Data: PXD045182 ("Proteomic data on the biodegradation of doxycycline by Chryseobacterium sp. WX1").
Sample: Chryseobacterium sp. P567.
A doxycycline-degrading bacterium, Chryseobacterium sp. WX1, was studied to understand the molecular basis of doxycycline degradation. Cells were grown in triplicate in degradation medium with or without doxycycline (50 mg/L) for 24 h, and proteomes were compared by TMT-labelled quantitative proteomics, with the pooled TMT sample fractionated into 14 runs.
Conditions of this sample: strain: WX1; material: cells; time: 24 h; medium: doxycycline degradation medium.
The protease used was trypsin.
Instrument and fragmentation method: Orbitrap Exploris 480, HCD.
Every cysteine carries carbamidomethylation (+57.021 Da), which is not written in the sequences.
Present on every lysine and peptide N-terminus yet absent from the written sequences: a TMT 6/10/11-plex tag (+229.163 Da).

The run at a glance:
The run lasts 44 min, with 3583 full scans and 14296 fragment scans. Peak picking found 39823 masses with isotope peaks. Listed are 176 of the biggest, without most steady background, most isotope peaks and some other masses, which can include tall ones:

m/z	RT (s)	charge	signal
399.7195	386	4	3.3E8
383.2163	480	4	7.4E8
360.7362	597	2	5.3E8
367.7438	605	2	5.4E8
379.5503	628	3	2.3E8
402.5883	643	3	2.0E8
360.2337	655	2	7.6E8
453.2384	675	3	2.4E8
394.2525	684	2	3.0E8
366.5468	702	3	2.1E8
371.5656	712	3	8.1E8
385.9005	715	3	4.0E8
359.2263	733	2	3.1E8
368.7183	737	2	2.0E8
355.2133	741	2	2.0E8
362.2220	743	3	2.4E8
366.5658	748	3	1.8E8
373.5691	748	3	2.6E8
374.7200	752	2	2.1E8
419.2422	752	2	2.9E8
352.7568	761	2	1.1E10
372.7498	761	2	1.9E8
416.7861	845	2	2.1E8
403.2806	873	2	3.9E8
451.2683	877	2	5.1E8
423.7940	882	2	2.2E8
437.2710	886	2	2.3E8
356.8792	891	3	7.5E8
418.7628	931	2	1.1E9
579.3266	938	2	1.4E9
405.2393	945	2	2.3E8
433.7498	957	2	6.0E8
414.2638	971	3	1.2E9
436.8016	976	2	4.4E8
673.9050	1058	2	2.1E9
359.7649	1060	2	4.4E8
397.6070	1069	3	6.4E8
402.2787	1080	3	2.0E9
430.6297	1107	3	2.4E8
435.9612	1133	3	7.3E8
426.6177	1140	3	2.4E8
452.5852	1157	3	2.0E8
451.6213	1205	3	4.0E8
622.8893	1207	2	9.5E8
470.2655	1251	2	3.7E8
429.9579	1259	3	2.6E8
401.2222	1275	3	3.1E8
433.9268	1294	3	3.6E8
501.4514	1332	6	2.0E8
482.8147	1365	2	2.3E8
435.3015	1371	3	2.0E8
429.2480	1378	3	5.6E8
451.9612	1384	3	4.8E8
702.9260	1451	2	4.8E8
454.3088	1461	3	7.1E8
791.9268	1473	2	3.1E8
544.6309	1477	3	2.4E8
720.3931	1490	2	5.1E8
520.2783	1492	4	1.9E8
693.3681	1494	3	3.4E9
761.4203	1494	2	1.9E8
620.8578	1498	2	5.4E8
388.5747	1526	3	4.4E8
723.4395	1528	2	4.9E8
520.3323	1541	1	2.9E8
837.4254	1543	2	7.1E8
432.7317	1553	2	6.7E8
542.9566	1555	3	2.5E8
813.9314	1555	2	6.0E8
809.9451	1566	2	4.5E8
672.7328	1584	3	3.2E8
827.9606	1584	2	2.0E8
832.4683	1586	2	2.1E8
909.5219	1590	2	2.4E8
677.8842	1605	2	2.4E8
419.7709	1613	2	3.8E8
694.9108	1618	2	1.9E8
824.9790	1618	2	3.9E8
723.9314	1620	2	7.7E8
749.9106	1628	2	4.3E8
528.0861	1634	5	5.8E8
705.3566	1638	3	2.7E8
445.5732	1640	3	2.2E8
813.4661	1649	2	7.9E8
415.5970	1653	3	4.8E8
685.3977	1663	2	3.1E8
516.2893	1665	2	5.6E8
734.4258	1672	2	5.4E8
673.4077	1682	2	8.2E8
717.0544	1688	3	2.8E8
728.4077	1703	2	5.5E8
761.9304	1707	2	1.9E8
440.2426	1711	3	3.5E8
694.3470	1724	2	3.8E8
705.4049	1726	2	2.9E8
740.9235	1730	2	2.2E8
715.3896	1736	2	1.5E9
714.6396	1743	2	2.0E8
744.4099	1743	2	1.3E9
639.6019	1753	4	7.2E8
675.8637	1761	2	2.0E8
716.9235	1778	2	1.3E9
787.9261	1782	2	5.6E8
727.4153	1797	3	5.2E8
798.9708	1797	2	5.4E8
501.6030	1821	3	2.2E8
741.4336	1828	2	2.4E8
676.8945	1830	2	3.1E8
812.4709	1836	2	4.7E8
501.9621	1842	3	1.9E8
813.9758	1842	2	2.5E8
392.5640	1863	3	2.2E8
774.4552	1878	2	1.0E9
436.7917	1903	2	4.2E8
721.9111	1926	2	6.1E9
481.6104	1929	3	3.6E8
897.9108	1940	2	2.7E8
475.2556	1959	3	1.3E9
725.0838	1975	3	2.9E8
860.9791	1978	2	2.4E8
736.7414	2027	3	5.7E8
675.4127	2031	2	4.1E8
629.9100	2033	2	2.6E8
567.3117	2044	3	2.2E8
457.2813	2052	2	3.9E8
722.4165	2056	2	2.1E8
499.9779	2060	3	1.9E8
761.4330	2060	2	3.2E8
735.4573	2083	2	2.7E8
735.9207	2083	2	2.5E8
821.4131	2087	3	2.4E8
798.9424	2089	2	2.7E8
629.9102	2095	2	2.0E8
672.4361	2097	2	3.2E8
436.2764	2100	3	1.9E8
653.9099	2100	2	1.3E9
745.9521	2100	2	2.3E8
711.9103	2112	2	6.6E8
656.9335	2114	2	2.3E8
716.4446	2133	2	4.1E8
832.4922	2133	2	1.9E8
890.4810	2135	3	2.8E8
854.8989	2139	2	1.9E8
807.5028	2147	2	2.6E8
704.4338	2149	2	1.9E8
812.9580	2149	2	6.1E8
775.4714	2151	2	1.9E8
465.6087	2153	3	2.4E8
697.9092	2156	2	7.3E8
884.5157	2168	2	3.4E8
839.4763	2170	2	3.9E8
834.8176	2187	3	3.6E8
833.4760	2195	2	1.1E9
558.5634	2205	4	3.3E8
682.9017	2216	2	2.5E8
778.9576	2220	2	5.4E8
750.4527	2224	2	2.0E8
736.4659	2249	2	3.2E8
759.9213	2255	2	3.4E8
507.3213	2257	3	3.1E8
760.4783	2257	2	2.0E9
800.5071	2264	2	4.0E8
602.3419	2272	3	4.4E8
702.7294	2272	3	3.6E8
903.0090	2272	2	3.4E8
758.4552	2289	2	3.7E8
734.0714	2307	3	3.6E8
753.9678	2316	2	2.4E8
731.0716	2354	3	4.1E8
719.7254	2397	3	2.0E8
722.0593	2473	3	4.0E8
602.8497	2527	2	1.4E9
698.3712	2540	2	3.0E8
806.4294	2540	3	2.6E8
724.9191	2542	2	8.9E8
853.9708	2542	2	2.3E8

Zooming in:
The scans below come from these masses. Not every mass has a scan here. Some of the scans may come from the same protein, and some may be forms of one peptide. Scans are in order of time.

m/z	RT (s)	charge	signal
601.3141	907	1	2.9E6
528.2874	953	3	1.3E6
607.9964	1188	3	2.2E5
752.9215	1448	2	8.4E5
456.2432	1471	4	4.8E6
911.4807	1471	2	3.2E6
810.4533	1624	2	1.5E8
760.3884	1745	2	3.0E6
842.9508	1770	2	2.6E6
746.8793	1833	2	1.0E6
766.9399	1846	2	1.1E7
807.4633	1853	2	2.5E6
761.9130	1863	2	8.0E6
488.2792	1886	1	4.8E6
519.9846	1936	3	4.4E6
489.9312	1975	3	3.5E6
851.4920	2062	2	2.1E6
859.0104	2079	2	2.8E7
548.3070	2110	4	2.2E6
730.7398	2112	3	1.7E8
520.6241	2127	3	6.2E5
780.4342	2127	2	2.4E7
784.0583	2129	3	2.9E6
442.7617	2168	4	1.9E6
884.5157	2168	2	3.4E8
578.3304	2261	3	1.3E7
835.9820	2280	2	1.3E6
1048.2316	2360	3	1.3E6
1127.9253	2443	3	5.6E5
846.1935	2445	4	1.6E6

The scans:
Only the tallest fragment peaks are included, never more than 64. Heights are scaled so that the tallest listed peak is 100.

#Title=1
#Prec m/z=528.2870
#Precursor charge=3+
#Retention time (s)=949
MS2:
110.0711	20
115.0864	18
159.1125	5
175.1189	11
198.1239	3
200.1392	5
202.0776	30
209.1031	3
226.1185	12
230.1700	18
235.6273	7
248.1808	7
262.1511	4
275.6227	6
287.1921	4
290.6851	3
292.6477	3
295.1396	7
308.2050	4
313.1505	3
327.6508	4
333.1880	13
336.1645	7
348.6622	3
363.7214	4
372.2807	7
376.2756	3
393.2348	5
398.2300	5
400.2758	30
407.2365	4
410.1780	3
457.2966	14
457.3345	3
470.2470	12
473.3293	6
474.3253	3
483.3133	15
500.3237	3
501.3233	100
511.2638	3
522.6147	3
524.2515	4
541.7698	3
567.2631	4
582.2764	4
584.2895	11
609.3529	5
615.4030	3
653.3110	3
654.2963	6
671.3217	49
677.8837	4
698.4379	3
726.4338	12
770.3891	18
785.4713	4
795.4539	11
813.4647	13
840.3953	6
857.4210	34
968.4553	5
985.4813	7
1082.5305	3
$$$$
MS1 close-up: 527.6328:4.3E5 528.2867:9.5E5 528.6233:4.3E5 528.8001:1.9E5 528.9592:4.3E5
Peaks accounted for: 110.0711 = immonium H; 175.1189 = y1; 198.1239 = PQ-CO internal; 209.1031 = HA internal; 226.1185 = PQ internal; 230.1700 = cleaved tag; 235.6273 = y4^2+; 262.1511 = y2; 287.1921 = b1; 292.6477 = y5^2+; 295.1396 = PQS-H2O internal; 313.1505 = PQS internal; 327.6508 = y6-NH3^2+; 333.1880 = y3; 336.1645 = y6^2+; 372.2807 = a2; 400.2758 = b2; 410.1780 = SNHA internal; 470.2470 = y4; 473.3293 = a3; 483.3133 = b3-H2O; 501.3233 = b3; 522.6147 = precursor-NH3^3+; 541.7698 = y10^2+; 567.2631 = y5-NH3; 584.2895 = y5; 653.3110 = y6-H2O; 654.2963 = y6-NH3; 671.3217 = y6; 698.4379 = a5; 726.4338 = b5; 770.3891 = y7; 785.4713 = a6; 795.4539 = b6-H2O; 813.4647 = b6; 840.3953 = y8-NH3; 857.4210 = y8; 968.4553 = y9-NH3; 985.4813 = y9; 1082.5305 = y10
Peptide call: GITPQSVSNHASR
Confidence in the match: 99%

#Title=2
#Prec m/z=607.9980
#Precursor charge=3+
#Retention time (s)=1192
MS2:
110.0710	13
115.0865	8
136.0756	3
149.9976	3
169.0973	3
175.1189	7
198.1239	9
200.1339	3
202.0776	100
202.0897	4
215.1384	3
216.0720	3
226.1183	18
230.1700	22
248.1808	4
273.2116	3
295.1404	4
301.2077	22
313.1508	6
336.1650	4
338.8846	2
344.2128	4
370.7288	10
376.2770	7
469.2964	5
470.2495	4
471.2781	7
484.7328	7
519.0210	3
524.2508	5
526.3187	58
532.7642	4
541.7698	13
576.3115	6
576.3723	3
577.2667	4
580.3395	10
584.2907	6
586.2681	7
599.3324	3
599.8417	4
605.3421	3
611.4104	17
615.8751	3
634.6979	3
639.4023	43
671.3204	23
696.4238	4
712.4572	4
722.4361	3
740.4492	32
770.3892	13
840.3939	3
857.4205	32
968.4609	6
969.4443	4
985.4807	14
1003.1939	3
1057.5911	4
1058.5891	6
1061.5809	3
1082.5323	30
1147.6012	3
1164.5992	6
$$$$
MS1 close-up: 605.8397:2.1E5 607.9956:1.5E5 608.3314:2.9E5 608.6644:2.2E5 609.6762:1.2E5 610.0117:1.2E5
Against scan 1, the neutral mass is about 239.13 Da heavier. Recurring here: scan 1's y5, y6, y6^2+, y7, y8, y9, y10 and y10^2+. Moved by the same mass: scan 1's b1 to 526.3187 (b4 here), b2 to 639.4023 (b5 here), b3 to 740.4492 (b6 here).
Peaks accounted for: 110.0710 = immonium H; 169.0973 = PA internal; 175.1189 = y1; 198.1239 = PQ-CO internal; 215.1384 = IT internal; 226.1183 = PQ internal; 230.1700 = cleaved tag; 273.2116 = a1; 295.1404 = PQS-H2O internal; 301.2077 = b1; 313.1508 = PQS internal; 336.1650 = y6^2+; 469.2964 = b3; 470.2495 = y4; 484.7328 = y9-NH3^2+; 526.3187 = b4; 532.7642 = y10-H2O^2+; 541.7698 = y10^2+; 584.2907 = y5; 611.4104 = a5; 639.4023 = b5; 671.3204 = y6; 712.4572 = a6; 722.4361 = b6-H2O; 740.4492 = b6; 770.3892 = y7; 840.3939 = y8-NH3; 857.4205 = y8; 968.4609 = y9-NH3; 985.4807 = y9; 1082.5323 = y10
Peptide call: APAGITPQSVSNHASR
Confidence in the match: 99%

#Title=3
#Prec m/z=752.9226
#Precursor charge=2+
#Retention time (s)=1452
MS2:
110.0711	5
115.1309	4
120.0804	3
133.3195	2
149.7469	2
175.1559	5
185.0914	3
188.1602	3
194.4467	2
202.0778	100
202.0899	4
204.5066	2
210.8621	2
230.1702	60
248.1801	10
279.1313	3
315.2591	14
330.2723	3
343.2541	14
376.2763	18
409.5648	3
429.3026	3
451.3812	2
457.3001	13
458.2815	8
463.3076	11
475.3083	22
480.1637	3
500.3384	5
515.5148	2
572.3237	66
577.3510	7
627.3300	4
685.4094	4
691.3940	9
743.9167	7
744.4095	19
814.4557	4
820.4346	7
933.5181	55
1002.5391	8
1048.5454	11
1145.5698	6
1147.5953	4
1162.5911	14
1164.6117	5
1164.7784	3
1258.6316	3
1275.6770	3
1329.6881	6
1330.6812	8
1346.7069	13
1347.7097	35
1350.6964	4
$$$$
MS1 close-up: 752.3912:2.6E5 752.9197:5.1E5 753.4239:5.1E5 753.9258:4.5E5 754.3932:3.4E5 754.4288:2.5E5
Peaks accounted for: 230.1702 = cleaved tag; 315.2591 = a1; 343.2541 = b1; 376.2763 = y1; 429.3026 = a2; 457.3001 = b2; 463.3076 = y2; 572.3237 = b3; 577.3510 = y3; 685.4094 = b4; 691.3940 = y4; 743.9167 = precursor-H2O^2+; 744.4095 = precursor-NH3^2+; 814.4557 = b5; 820.4346 = y5; 933.5181 = y6; 1048.5454 = y7; 1145.5698 = y8-NH3; 1162.5911 = y8
Peptide call: INN(deam)LENNSK
Confidence in the match: 99%

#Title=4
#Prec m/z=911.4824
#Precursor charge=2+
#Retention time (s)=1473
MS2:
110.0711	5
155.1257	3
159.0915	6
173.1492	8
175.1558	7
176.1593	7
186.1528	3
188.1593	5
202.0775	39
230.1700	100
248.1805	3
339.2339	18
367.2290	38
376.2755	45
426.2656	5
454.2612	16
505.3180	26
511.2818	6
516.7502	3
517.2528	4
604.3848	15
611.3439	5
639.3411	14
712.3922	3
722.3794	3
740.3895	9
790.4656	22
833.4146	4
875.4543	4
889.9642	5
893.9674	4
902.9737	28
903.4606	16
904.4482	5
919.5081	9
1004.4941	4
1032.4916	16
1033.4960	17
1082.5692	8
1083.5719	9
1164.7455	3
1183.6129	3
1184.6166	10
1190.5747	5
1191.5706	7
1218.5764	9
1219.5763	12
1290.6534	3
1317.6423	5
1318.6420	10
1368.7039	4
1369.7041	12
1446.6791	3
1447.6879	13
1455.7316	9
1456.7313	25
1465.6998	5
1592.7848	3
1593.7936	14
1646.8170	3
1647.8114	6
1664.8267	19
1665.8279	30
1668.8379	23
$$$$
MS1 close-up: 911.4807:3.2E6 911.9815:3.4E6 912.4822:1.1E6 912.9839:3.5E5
Peaks accounted for: 110.0711 = immonium H; 159.0915 = immonium W; 230.1700 = cleaved tag; 339.2339 = a1; 367.2290 = b1; 376.2755 = y1; 426.2656 = a2; 454.2612 = b2; 505.3180 = y2; 511.2818 = b3; 516.7502 = b7^2+; 517.2528 = b7^2+ M+1; 604.3848 = y3; 611.3439 = a4; 639.3411 = b4; 712.3922 = a5; 722.3794 = b5-H2O; 740.3895 = b5; 790.4656 = y4; 902.9737 = precursor-NH3^2+; 919.5081 = y5; 1004.4941 = a7; 1032.4916 = b7; 1033.4960 = b7 M+1; 1082.5692 = y6; 1083.5719 = y6 M+1; 1183.6129 = y7; 1190.5747 = a8; 1218.5764 = b8; 1219.5763 = b8 M+1; 1317.6423 = b9; 1368.7039 = y9; 1446.6791 = b10; 1455.7316 = y10
Peptide call: HSGQTYEWVEK
Confidence in the match: 99%

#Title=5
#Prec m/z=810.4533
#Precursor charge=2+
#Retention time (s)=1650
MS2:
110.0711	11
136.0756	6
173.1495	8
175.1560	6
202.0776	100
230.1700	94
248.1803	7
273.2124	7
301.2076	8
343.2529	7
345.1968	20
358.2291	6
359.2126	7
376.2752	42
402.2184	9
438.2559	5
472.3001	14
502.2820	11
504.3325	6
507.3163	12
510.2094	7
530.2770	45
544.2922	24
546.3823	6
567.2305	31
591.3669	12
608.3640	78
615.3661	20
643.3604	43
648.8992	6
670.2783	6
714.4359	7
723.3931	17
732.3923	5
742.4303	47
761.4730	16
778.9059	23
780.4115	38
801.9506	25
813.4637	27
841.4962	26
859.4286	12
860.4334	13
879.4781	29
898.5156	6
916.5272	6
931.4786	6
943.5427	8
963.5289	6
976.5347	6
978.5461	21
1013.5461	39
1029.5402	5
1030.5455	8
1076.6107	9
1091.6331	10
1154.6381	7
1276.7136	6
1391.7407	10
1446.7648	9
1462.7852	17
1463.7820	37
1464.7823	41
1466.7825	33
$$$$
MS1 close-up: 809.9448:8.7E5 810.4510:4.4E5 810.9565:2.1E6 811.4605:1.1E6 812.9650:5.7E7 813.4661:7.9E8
Peaks accounted for: 230.1700 = cleaved tag; 273.2124 = a1; 301.2076 = b1; 358.2291 = b2; 376.2752 = y1; 504.3325 = y3; 544.2922 = b4; 591.3669 = y4; 761.4730 = y6; 801.9506 = precursor-NH3^2+; 859.4286 = b7; 860.4334 = b7 M+1; 963.5289 = y8; 1029.5402 = b9; 1076.6107 = y9
Peptide call: AGADLSN(deam)AVSGAK
Confidence in the match: 85%

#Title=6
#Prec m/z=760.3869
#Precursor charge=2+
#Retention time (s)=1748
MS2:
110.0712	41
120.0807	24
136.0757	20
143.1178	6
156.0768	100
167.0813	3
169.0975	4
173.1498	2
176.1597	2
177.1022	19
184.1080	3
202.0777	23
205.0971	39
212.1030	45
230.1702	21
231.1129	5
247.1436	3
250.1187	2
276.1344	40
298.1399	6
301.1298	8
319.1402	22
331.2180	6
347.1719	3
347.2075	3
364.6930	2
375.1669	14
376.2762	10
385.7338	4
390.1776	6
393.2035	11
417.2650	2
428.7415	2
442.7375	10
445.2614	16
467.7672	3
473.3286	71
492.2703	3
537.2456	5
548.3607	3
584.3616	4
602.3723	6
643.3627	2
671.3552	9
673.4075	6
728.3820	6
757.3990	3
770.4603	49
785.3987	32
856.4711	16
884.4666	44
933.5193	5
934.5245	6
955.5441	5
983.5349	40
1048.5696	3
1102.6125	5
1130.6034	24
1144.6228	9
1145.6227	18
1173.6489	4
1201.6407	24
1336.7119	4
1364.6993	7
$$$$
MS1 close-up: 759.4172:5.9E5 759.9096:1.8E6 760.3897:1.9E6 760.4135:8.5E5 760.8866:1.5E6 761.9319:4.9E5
Peaks accounted for: 110.0712 = immonium H; 120.0807 = immonium F; 136.0757 = immonium Y; 156.0768 = y1; 184.1080 = NP-CO internal; 212.1030 = NP internal; 230.1702 = cleaved tag; 247.1436 = VF internal; 301.1298 = y2-H2O; 319.1402 = y2; 331.2180 = b1; 390.1776 = y3; 417.2650 = a2; 445.2614 = b2; 537.2456 = y4; 643.3627 = a4; 671.3552 = b4; 728.3820 = b5; 757.3990 = a6; 785.3987 = b6; 856.4711 = a7; 884.4666 = b7; 955.5441 = a8; 983.5349 = b8; 1102.6125 = a9; 1130.6034 = b9; 1173.6489 = a10; 1201.6407 = b10; 1336.7119 = a11; 1364.6993 = b11
Peptide call: TNPEGGVVFAYH
Confidence in the match: 99%

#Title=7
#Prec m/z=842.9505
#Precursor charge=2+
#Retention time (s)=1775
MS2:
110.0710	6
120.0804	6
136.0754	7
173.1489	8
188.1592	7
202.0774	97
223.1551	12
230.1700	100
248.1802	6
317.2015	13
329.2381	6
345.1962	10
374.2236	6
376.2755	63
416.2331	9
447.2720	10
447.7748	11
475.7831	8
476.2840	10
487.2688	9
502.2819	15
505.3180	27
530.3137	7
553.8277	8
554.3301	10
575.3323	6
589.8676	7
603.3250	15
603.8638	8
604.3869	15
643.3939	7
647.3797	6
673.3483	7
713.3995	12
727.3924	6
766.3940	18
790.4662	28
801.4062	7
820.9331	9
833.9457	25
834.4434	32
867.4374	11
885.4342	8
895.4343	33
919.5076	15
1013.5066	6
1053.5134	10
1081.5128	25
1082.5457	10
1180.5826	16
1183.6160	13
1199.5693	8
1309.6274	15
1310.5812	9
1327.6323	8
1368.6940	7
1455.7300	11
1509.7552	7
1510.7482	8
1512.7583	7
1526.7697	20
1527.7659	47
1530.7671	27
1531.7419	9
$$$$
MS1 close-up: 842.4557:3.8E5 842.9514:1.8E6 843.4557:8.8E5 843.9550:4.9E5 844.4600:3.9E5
Against scan 4, this peptide measures about 137.06 Da lighter. The peaks in common include scan 4's y1, y2, y3, y4, y5, y7 and y9. Shifted by that mass: scan 4's b2 to 317.2015 (b1 here), b3 to 374.2236 (b2 here), b4 to 502.2819 (b3 here), b5 to 603.3250 (b4 here), b7 to 895.4343 (b6 here).
Peaks accounted for: 136.0754 = immonium Y; 230.1700 = cleaved tag; 317.2015 = b1; 374.2236 = b2; 376.2755 = y1; 502.2819 = b3; 505.3180 = y2; 575.3323 = a4; 603.3250 = b4; 604.3869 = y3; 766.3940 = b5; 790.4662 = y4; 833.9457 = precursor-H2O^2+; 834.4434 = precursor-NH3^2+; 867.4374 = a6; 895.4343 = b6; 919.5076 = y5; 1053.5134 = a7; 1081.5128 = b7; 1180.5826 = b8; 1183.6160 = y7; 1309.6274 = b9; 1368.6940 = y9
Peptide call: SGQTYEWVEK
Confidence in the match: 99%

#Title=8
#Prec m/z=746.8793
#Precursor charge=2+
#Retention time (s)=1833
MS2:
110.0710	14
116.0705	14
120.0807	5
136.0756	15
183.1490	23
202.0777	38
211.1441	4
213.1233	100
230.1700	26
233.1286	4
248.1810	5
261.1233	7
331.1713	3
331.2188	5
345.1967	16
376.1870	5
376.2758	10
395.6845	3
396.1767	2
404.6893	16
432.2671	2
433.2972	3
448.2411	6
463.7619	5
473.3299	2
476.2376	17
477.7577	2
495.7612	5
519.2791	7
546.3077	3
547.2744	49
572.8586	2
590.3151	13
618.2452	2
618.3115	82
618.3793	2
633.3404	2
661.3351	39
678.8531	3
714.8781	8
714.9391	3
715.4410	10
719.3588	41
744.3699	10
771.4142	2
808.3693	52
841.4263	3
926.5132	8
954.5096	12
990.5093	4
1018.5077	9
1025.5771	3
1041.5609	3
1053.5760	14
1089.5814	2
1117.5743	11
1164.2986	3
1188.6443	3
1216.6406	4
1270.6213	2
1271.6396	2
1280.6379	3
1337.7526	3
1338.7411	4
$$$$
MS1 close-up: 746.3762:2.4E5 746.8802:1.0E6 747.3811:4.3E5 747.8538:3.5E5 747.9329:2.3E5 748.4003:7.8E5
Peaks accounted for: 116.0705 = y1; 136.0756 = immonium Y; 213.1233 = y2; 230.1700 = cleaved tag; 331.2188 = b1; 376.1870 = y3; 432.2671 = b2; 546.3077 = b3; 633.3404 = a4; 661.3351 = b4; 714.8781 = precursor-CH4SO^2+; 744.3699 = b5-CH4SO; 808.3693 = b5; 841.4263 = b6-CH4SO; 954.5096 = b7-CH4SO; 990.5093 = a7; 1018.5077 = b7; 1053.5760 = b8-CH4SO; 1089.5814 = a8; 1117.5743 = b8; 1216.6406 = b9-CH4SO; 1280.6379 = b9
Peptide call: TTNDM(ox)PIVYPP
Confidence in the match: 99%

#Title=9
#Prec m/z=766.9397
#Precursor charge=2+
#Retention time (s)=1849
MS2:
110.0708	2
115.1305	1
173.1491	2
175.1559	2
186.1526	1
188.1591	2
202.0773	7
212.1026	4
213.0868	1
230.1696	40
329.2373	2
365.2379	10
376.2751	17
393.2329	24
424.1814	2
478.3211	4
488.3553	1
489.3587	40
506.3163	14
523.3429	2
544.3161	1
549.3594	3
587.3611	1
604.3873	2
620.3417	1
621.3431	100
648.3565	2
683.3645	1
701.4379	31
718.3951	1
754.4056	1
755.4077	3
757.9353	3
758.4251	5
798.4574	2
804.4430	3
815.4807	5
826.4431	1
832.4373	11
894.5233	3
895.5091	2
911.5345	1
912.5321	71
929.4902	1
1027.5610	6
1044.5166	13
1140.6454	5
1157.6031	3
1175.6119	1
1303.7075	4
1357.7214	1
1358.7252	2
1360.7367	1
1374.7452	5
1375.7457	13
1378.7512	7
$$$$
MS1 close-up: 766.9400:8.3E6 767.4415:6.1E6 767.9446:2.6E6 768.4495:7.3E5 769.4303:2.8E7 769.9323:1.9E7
Peaks accounted for: 212.1026 = PN internal; 213.0868 = DP internal; 230.1696 = cleaved tag; 365.2379 = a1; 376.2751 = y1; 393.2329 = b1; 424.1814 = DPNP internal; 478.3211 = a2; 489.3587 = y2; 506.3163 = b2; 587.3611 = y3-NH3; 604.3873 = y3; 621.3431 = b3; 701.4379 = y4; 718.3951 = b4; 757.9353 = precursor-H2O^2+; 758.4251 = precursor-NH3^2+; 798.4574 = y5-NH3; 804.4430 = a5; 815.4807 = y5; 832.4373 = b5; 894.5233 = y6-H2O; 895.5091 = y6-NH3; 912.5321 = y6; 929.4902 = b6; 1027.5610 = y7; 1044.5166 = b7; 1140.6454 = y8; 1157.6031 = b8
Peptide call: YLDPNPDLK
Confidence in the match: 99%

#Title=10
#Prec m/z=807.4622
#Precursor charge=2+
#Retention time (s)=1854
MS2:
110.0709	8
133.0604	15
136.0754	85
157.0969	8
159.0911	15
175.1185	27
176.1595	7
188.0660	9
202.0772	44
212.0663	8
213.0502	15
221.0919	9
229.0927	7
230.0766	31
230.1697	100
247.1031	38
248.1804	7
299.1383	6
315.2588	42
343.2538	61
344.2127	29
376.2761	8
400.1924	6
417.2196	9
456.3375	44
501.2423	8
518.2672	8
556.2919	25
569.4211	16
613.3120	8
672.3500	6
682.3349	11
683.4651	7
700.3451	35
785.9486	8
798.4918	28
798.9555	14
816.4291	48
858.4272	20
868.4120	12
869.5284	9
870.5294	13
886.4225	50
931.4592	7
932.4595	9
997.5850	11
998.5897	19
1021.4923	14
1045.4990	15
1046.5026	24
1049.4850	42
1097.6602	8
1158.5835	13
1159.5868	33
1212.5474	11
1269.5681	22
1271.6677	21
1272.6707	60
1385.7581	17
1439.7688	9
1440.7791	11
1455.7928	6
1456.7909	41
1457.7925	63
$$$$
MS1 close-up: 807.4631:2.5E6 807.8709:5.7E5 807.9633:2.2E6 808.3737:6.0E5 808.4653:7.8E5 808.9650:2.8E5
Peaks accounted for: 175.1185 = y1; 230.1697 = cleaved tag; 315.2588 = a1; 343.2538 = b1; 400.1924 = y4-NH3; 417.2196 = y4; 456.3375 = b2; 501.2423 = y5-NH3; 518.2672 = y5; 569.4211 = b3; 683.4651 = b4; 798.4918 = b5; 816.4291 = y8; 869.5284 = b6; 931.4592 = y9; 997.5850 = b7; 1045.4990 = y10; 1158.5835 = y11; 1271.6677 = y12
Peptide call: ILLNDAQVTGGQR
Confidence in the match: 99%

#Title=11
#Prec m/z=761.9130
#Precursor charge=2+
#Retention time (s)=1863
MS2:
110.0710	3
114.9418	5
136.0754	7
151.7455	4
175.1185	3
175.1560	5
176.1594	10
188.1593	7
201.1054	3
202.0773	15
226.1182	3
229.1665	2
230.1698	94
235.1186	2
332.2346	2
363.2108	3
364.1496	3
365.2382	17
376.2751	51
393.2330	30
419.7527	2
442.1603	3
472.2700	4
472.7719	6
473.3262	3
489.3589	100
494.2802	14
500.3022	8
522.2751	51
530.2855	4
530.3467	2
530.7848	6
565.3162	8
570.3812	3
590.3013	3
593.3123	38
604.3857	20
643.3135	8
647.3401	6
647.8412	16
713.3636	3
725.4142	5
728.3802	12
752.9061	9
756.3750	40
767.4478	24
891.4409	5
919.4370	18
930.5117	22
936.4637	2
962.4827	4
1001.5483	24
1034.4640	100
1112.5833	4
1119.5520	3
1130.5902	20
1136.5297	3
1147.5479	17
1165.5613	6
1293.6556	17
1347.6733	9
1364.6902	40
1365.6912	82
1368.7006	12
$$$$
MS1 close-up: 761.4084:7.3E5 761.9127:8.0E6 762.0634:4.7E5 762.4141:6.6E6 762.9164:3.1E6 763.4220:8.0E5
Peaks accounted for: 136.0754 = immonium Y; 230.1698 = cleaved tag; 364.1496 = EAY internal; 365.2382 = a1; 376.2751 = y1; 393.2330 = b1; 442.1603 = YYD internal; 489.3589 = y2; 494.2802 = a2; 522.2751 = b2; 565.3162 = a3; 593.3123 = b3; 604.3857 = y3; 728.3802 = a4; 752.9061 = precursor-H2O^2+; 756.3750 = b4; 767.4478 = y4; 891.4409 = a5; 919.4370 = b5; 930.5117 = y5; 1001.5483 = y6; 1034.4640 = b6; 1112.5833 = y7-H2O; 1119.5520 = a7; 1130.5902 = y7; 1147.5479 = b7
Peptide call: YEAYYDIK
Confidence in the match: 99%

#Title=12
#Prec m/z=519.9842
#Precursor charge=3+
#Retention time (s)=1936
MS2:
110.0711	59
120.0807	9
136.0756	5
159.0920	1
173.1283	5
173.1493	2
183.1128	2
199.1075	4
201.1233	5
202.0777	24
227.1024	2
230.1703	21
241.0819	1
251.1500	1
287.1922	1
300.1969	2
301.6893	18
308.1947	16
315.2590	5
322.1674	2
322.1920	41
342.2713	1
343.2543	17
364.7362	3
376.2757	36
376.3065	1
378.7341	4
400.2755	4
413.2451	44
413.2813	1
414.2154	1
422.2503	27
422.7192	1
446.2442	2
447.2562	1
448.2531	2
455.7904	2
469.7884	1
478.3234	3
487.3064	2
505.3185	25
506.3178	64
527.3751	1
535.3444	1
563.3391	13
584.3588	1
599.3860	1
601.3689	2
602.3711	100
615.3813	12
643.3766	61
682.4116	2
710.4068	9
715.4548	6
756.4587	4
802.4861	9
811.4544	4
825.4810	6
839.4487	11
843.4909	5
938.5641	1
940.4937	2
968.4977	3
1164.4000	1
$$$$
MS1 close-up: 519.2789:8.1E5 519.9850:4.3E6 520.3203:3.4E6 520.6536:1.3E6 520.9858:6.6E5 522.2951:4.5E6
Peaks accounted for: 110.0711 = immonium H; 136.0756 = immonium Y; 173.1283 = IS-CO internal; 183.1128 = IS-H2O internal; 199.1075 = PE-CO internal; 201.1233 = IS internal; 227.1024 = PE internal; 230.1703 = cleaved tag; 251.1500 = HI internal; 301.6893 = y3^2+; 315.2590 = a1; 322.1920 = b3^2+; 343.2543 = b1; 376.2757 = y1; 378.7341 = b4^2+; 413.2451 = b5-H2O^2+; 414.2154 = YHI internal; 422.2503 = b5^2+; 469.7884 = b6-H2O^2+; 478.3234 = a2; 487.3064 = y2-H2O; 505.3185 = y2; 506.3178 = b2; 584.3588 = y3-H2O; 602.3711 = y3; 615.3813 = a3; 643.3766 = b3; 715.4548 = y4; 756.4587 = b4; 802.4861 = y5; 825.4810 = b5-H2O; 843.4909 = b5; 938.5641 = b6-H2O
Peptide call: IYHISIPEK
Confidence in the match: 99%

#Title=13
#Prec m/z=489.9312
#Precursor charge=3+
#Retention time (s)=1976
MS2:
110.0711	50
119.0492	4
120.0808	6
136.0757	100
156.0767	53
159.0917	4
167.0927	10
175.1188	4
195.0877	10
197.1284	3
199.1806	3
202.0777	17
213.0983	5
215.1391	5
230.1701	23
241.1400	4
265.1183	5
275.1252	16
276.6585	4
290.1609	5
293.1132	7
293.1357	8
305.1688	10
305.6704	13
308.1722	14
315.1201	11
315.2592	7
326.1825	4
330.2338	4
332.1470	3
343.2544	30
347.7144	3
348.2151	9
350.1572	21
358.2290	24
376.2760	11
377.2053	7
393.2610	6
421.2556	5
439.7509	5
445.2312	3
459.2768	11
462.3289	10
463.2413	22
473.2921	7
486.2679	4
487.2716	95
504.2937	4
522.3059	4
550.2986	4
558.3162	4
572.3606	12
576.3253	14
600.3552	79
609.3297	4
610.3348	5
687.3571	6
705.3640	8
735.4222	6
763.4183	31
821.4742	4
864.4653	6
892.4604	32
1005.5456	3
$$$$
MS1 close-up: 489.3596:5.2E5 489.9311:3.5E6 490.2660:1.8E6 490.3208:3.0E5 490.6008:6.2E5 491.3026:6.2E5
Peaks accounted for: 110.0711 = immonium H; 136.0757 = immonium Y; 156.0767 = y1; 167.0927 = GH-CO internal; 195.0877 = GH internal; 230.1701 = cleaved tag; 265.1183 = YE-CO internal; 275.1252 = y2-H2O; 293.1132 = YE internal; 293.1357 = y2; 308.1722 = IGH internal; 330.2338 = a1; 332.1470 = y3-H2O; 350.1572 = y3; 358.2290 = b1; 421.2556 = IIGH internal; 445.2312 = y4-H2O; 459.2768 = a2; 463.2413 = y4; 487.2716 = b2; 572.3606 = a3; 576.3253 = y5; 600.3552 = b3; 687.3571 = y6-H2O; 705.3640 = y6; 735.4222 = a4; 763.4183 = b4; 864.4653 = a5; 892.4604 = b5; 1005.5456 = b6
Peptide call: QELYEIIGHH
Confidence in the match: 99%

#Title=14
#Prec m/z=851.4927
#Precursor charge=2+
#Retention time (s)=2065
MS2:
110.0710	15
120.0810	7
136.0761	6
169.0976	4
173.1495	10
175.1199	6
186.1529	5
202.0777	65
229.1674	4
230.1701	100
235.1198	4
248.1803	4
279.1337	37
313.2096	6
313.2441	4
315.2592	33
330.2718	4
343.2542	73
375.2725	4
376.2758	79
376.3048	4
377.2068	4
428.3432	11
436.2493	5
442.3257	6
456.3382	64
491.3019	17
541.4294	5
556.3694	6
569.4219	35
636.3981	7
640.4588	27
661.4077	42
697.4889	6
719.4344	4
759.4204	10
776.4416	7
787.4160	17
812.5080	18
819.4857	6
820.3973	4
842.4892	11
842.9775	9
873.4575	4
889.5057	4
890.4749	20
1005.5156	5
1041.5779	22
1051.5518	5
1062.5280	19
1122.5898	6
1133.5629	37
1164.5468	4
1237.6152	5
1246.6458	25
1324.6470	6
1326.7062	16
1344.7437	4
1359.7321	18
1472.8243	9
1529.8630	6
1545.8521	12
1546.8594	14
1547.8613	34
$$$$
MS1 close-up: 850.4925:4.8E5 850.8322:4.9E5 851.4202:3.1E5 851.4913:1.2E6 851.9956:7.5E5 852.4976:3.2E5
Peaks accounted for: 230.1701 = cleaved tag; 315.2592 = a1; 343.2542 = b1; 376.2758 = y1; 428.3432 = a2; 456.3382 = b2; 491.3019 = y2; 541.4294 = a3; 569.4219 = b3; 640.4588 = b4; 661.4077 = y4; 776.4416 = y5; 812.5080 = b6; 842.4892 = precursor-H2O^2+; 842.9775 = precursor-NH3^2+; 873.4575 = y6-NH3; 890.4749 = y6; 1041.5779 = b8; 1062.5280 = y8; 1133.5629 = y9; 1246.6458 = y10; 1326.7062 = b11; 1359.7321 = y11
Peptide call: LIIAGDNDGLDK
Confidence in the match: 99%

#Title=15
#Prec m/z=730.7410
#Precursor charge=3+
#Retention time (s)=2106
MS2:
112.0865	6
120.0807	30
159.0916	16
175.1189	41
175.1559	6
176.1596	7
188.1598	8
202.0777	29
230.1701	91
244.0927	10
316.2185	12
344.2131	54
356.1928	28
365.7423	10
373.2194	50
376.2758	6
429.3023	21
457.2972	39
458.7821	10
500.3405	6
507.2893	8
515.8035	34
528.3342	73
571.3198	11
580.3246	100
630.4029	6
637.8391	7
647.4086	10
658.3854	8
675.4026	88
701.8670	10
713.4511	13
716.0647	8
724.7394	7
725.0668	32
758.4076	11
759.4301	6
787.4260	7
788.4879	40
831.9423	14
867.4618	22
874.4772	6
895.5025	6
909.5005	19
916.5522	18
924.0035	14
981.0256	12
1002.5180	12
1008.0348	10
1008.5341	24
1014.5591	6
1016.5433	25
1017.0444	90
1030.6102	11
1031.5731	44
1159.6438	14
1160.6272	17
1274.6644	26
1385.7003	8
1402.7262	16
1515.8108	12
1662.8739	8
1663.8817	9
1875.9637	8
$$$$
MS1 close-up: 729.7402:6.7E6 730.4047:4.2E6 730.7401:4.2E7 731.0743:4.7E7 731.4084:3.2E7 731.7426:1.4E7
Peaks accounted for: 112.0865 = immonium R-NH3; 120.0807 = immonium F; 159.0916 = immonium W; 175.1189 = y1; 230.1701 = cleaved tag; 244.0927 = QD internal; 316.2185 = a1; 344.2131 = b1; 356.1928 = y3-NH3; 365.7423 = y4^2+; 373.2194 = y3; 429.3023 = a2; 457.2972 = b2; 458.7821 = y5^2+; 500.3405 = a3; 507.2893 = y6-NH3^2+; 515.8035 = y6^2+; 528.3342 = b3; 571.3198 = y7-H2O^2+; 580.3246 = y7^2+; 637.8391 = y8^2+; 647.4086 = a4; 658.3854 = NWK internal; 675.4026 = b4; 701.8670 = y9^2+; 713.4511 = y4-NH3; 724.7394 = precursor-H2O^3+; 725.0668 = precursor-NH3^3+; 758.4076 = y10^2+; 787.4260 = ENWK internal; 788.4879 = b5; 831.9423 = y11^2+; 867.4618 = y12^2+; 909.5005 = b11^2+; 916.5522 = b6; 924.0035 = y13^2+; 1031.5731 = b7; 1159.6438 = y7; 1274.6644 = b9; 1385.7003 = y9-NH3; 1402.7262 = y9; 1515.8108 = y10; 1662.8739 = y11; 1663.8817 = y11 M+1
Peptide call: NLAFIQDENWKPTR
Confidence in the match: 99%

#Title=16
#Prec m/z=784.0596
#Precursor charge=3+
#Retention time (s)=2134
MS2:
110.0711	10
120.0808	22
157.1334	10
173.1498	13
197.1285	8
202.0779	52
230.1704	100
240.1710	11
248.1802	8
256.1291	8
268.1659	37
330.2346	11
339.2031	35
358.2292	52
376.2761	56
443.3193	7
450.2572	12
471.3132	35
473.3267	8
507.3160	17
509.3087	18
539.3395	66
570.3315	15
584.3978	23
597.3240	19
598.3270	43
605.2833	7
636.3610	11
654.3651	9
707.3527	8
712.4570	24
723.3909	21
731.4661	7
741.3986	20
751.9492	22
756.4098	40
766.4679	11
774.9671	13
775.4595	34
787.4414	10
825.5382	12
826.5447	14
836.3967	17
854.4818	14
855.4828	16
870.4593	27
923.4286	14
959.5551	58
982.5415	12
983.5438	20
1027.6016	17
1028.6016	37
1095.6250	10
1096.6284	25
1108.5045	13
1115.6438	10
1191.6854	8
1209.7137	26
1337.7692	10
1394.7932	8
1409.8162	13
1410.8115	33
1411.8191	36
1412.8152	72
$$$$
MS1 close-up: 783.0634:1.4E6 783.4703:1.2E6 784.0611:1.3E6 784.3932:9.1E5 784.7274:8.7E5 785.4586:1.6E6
Peaks accounted for: 120.0808 = immonium F; 230.1704 = cleaved tag; 376.2761 = y1; 507.3160 = y2; 636.3610 = y3; 707.3527 = b4; 723.3909 = y4; 836.3967 = b5; 870.4593 = y5; 923.4286 = b6; 1108.5045 = b8
Peptide call: DFTNESGQTATVFSEMK
Confidence in the match: 90%

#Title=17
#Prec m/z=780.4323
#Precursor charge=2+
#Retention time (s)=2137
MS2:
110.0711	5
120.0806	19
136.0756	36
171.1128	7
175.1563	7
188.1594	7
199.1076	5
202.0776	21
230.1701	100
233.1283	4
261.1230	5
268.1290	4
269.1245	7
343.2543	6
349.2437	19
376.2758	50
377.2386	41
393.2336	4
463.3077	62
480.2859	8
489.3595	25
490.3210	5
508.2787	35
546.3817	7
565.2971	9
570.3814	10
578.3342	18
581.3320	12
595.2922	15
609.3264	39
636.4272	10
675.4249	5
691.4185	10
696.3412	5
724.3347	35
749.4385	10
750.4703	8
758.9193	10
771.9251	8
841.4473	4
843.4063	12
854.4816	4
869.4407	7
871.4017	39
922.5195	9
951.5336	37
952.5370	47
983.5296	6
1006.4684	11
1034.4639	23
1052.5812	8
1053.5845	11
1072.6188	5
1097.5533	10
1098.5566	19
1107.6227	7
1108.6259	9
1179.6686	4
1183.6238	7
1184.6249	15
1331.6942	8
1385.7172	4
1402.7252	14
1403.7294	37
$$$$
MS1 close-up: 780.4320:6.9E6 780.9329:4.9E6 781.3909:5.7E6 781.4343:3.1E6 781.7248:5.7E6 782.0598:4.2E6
Peaks accounted for: 120.0806 = immonium F; 136.0756 = immonium Y; 171.1128 = TP-CO internal; 199.1076 = TP internal; 230.1701 = cleaved tag; 233.1283 = PY-CO internal; 261.1230 = PY internal; 349.2437 = a1; 376.2758 = y1; 377.2386 = b1; 463.3077 = y2; 480.2859 = a2; 508.2787 = b2; 578.3342 = y3; 581.3320 = a3; 609.3264 = b3; 691.4185 = y4; 841.4473 = a5; 854.4816 = y5; 869.4407 = b5; 951.5336 = y6; 1052.5812 = y7; 1053.5845 = y7 M+1; 1097.5533 = b7; 1183.6238 = y8
Peptide call: FMTPYIDSK
Confidence in the match: 99%

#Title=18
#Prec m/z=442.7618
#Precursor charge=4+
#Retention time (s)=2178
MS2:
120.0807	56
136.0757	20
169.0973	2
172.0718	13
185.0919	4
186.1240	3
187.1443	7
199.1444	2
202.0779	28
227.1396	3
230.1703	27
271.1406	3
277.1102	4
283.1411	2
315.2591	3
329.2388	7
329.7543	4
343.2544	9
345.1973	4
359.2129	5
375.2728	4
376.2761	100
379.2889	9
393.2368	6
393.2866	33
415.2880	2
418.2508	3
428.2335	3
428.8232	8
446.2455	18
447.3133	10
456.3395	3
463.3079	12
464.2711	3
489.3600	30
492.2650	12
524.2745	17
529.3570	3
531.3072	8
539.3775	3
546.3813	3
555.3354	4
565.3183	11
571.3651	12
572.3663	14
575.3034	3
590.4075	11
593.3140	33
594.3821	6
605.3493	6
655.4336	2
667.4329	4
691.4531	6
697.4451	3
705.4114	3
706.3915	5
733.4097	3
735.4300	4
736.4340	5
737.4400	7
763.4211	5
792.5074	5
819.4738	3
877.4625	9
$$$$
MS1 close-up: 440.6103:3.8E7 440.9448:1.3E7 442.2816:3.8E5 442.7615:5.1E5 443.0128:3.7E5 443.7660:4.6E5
Peaks accounted for: 120.0807 = immonium F; 172.0718 = GN internal; 230.1703 = cleaved tag; 271.1406 = GNV internal; 359.2129 = b1; 376.2761 = y1; 418.2508 = a2; 428.2335 = b2-H2O; 446.2455 = b2; 489.3600 = y2; 565.3183 = a3; 575.3034 = b3-H2O; 590.4075 = y3; 593.3140 = b3; 691.4531 = y4; 705.4114 = y11^2+; 706.3915 = b4; 763.4211 = b5; 792.5074 = y5; 877.4625 = b6
Peptide call: ESFIGNVTTTLK
Confidence in the match: 99%

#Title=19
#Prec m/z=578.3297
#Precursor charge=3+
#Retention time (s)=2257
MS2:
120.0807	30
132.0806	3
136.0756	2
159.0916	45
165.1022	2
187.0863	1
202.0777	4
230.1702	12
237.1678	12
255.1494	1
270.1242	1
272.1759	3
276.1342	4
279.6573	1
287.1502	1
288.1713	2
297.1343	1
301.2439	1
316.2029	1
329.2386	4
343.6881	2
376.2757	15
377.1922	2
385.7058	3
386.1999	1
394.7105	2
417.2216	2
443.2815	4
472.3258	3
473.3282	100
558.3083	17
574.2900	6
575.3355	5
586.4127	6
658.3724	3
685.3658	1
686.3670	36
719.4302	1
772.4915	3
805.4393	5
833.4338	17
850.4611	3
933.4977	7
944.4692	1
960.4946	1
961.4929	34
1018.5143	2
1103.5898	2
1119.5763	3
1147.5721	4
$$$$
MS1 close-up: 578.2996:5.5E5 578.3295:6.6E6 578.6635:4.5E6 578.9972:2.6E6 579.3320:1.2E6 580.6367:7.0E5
Peaks accounted for: 120.0807 = immonium F; 159.0916 = immonium W; 230.1702 = cleaved tag; 237.1678 = y2^2+; 276.1342 = QF internal; 301.2439 = a1; 329.2386 = b1; 376.2757 = y1; 443.2815 = b2; 473.3282 = y2; 558.3083 = b3; 586.4127 = y3; 658.3724 = a4; 686.3670 = b4; 772.4915 = y4; 805.4393 = a5; 833.4338 = b5; 933.4977 = a6; 944.4692 = b6-NH3; 961.4929 = b6; 1119.5763 = a7; 1147.5721 = b7
Peptide call: VNN(deam)QFQWIPK
Confidence in the match: 98%

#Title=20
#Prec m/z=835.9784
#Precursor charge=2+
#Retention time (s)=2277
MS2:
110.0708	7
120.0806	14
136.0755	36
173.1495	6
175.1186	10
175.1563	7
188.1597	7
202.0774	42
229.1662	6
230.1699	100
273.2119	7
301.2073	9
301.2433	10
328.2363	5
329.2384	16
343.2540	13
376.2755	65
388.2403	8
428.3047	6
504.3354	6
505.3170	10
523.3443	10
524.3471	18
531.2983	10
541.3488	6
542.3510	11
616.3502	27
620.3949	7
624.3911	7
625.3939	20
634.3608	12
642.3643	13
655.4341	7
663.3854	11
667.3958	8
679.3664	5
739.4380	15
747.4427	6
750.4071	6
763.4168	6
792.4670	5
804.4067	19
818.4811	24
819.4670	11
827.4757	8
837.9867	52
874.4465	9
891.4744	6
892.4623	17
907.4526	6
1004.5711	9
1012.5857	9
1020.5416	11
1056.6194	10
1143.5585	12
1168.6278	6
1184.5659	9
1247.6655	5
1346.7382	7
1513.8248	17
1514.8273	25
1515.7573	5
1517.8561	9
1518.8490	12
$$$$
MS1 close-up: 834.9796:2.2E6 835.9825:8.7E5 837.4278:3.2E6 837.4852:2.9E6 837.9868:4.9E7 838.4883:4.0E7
Peaks accounted for: 120.0806 = immonium F; 136.0755 = immonium Y; 230.1699 = cleaved tag; 273.2119 = a1; 301.2073 = b1; 376.2755 = y1; 388.2403 = b2; 504.3354 = y2; 616.3502 = b4; 642.3643 = y9^2+; 667.3958 = y3; 763.4168 = b5; 827.4757 = precursor-NH3^2+; 891.4744 = b7; 1004.5711 = b8
Peptide call: ASLDFAGLYQK
Confidence in the match: 65%
Alternatives: ASIDFAGLYQK (30%)

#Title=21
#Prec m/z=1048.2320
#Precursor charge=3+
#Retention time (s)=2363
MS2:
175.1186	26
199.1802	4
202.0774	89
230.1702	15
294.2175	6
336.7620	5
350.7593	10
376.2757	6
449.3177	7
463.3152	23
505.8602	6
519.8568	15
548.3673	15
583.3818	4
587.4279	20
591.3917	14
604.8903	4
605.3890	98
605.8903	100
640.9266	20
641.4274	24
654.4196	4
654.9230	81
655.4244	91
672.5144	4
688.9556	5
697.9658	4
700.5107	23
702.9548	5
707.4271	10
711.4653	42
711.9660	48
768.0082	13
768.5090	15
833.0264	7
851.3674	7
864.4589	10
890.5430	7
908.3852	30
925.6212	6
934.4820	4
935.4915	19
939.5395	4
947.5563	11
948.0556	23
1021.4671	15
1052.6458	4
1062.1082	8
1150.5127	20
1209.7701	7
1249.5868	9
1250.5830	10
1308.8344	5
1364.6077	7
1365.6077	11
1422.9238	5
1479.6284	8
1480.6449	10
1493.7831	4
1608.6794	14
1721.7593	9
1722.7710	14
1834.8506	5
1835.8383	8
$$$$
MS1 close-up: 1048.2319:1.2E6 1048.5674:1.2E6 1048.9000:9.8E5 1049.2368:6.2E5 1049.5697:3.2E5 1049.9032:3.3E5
Peaks accounted for: 175.1186 = y1; 230.1702 = cleaved tag; 294.2175 = b1^2+; 350.7593 = b2^2+; 463.3152 = b4^2+; 519.8568 = b5^2+; 548.3673 = b6^2+; 587.4279 = b1; 605.3890 = b7^2+; 605.8903 = b7^2+ M+1; 654.9230 = b8^2+; 655.4244 = b8^2+ M+1; 672.5144 = a2; 700.5107 = b2; 702.9548 = b9-NH3^2+; 711.4653 = b9^2+; 711.9660 = b9^2+ M+1; 768.0082 = b10^2+; 768.5090 = b10^2+ M+1; 851.3674 = y7; 908.3852 = y8; 925.6212 = b4; 947.5563 = b13^2+; 948.0556 = b13^2+ M+1; 1021.4671 = y9; 1150.5127 = y10; 1209.7701 = b7; 1249.5868 = y11; 1250.5830 = y11 M+1; 1308.8344 = b8; 1364.6077 = y12; 1365.6077 = y12 M+1; 1479.6284 = y13; 1608.6794 = y14; 1721.7593 = y15; 1722.7710 = y15 M+1; 1834.8506 = y16; 1835.8383 = y16 M+1
Peptide call: KIPQLGNVIIEDDVEIGSNCSIDR
Confidence in the match: 99%

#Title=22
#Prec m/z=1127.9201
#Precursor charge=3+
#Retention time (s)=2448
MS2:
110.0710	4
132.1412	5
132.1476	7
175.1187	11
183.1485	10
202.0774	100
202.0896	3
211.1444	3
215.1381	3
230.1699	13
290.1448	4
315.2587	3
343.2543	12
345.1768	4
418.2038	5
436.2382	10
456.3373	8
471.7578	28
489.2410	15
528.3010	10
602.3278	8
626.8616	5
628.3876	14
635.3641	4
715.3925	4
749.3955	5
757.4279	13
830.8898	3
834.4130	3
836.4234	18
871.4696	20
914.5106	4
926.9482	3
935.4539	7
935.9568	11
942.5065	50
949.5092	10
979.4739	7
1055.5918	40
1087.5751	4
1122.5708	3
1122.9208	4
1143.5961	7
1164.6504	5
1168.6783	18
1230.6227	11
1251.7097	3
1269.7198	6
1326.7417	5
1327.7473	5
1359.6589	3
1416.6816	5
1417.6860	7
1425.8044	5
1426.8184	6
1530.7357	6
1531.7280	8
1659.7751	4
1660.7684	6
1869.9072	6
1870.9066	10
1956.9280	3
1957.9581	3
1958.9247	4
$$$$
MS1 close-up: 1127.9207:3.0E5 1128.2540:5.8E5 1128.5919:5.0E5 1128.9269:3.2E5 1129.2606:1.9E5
Peaks accounted for: 110.0710 = immonium H; 175.1187 = y1; 183.1485 = PI-CO internal; 211.1444 = PI internal; 215.1381 = IT internal; 230.1699 = cleaved tag; 290.1448 = y2; 315.2587 = a1; 343.2543 = b1; 345.1768 = TGVS internal; 418.2038 = y3; 456.3373 = b2; 489.2410 = y4; 602.3278 = y5; 628.3876 = b4; 749.3955 = y6; 757.4279 = b5; 836.4234 = y7; 871.4696 = b6; 914.5106 = a7; 926.9482 = y17-NH3^2+; 935.4539 = y17^2+; 935.9568 = y17^2+ M+1; 942.5065 = b7; 949.5092 = y8; 1055.5918 = b8; 1143.5961 = y10; 1168.6783 = b9; 1230.6227 = y11; 1251.7097 = b10-H2O; 1269.7198 = b10; 1326.7417 = b11; 1327.7473 = b11 M+1; 1359.6589 = y12; 1416.6816 = y13; 1417.6860 = y13 M+1; 1425.8044 = b12; 1426.8184 = b12 M+1; 1530.7357 = y14; 1531.7280 = y14 M+1; 1659.7751 = y15; 1660.7684 = y15 M+1; 1869.9072 = y17; 1870.9066 = y17 M+1; 1956.9280 = y18
Peptide call: IIGDENALITGVSPIENGESGHLSFIAQDR
Confidence in the match: 99%

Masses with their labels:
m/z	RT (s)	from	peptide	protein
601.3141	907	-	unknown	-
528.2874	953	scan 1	GITPQSVSNHASR	sprA
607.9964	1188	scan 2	APAGITPQSVSNHASR	sprA
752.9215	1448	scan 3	INN(deam)LENNSK	lpxD
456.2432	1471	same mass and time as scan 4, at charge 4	HSGQTYEWVEK	clpP
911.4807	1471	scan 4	HSGQTYEWVEK	clpP
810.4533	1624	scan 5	AGADLSN(deam)AVSGAK	HU family DNA-binding protein (A0A1Z3W477)
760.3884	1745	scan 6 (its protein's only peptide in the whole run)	TNPEGGVVFAYH	rfbA (rests on one peptide)
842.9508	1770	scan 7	SGQTYEWVEK	clpP
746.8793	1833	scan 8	TTNDM(ox)PIVYPP	pepE
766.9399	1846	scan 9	YLDPNPDLK	pepE
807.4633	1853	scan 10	ILLNDAQVTGGQR	sprA
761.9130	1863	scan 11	YEAYYDIK	sprA
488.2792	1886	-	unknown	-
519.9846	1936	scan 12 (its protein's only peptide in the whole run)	IYHISIPEK	a variant or close relative of SMP-30/gluconolactonase/LRE family protein (A0ABM8KC06) (rests on one peptide)
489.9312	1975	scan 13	QELYEIIGHH	clpP
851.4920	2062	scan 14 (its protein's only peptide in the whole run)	LIIAGDNDGLDK	Alpha/beta hydrolase (A0A411DT76) (rests on one peptide)
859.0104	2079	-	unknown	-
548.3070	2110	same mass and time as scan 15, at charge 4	NLAFIQDENWKPTR	Uncharacterized protein (A0AAD0YXI4)
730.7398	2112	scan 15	NLAFIQDENWKPTR	Uncharacterized protein (A0AAD0YXI4)
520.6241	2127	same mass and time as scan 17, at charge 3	FMTPYIDSK	atpH
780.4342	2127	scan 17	FMTPYIDSK	atpH
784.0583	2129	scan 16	DFTNESGQTATVFSEMK	atpH
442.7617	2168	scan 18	ESFIGNVTTTLK	HU family DNA-binding protein (A0A1Z3W477)
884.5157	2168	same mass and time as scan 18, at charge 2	ESFIGNVTTTLK	HU family DNA-binding protein (A0A1Z3W477)
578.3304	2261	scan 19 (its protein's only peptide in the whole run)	VNN(deam)QFQWIPK	MBL fold metallo-hydrolase (A0A411DRQ1) (rests on one peptide)
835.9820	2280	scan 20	ASLDFAGLYQK (I or L uncertain)	sprA
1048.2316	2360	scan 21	KIPQLGNVIIEDDVEIGSNCSIDR	lpxD
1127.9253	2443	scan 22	IIGDENALITGVSPIENGESGHLSFIAQDR	lpxD
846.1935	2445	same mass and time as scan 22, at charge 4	IIGDENALITGVSPIENGESGHLSFIAQDR	lpxD

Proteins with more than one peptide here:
- Scans 1, 2, 10, 11 and 20: 5 peptides of Cell surface protein SprA (sprA, A0A411DU86, Chryseobacterium indologenes). These scans cover residues 28-35, 125-135, 864-879 and 2278-2290 of its 2347 residues.
- Scans 3, 21 and 22: 3 peptides of UDP-3-O-acylglucosamine N-acyltransferase (lpxD, A0A411DJJ8, Chryseobacterium indologenes). These scans cover residues 16-45, 195-218 and 330-338 of its 343 residues.
- Scans 4, 7 and 13: 3 peptides of ATP-dependent Clp protease proteolytic subunit (clpP, A0A0N0ZYY9, Chryseobacterium indologenes). These scans cover residues 179-198 of its 228 residues.
- Scans 5 and 18: 2 peptides of HU family DNA-binding protein (EG352_10755, A0A1Z3W477, Chryseobacterium indologenes). These scans cover residues 26-37 and 82-94 of its 96 residues.
- Scans 8 and 9: 2 peptides of Dipeptidase PepE (pepE, A0A411DQ97, Chryseobacterium indologenes). These scans cover residues 133-143 and 159-167 of its 230 residues.
- Scans 16 and 17: 2 peptides of ATP synthase subunit delta (atpH, A0AAJ1R441, Chryseobacterium gambrini). These scans cover residues 16-32 and 48-56 of its 179 residues.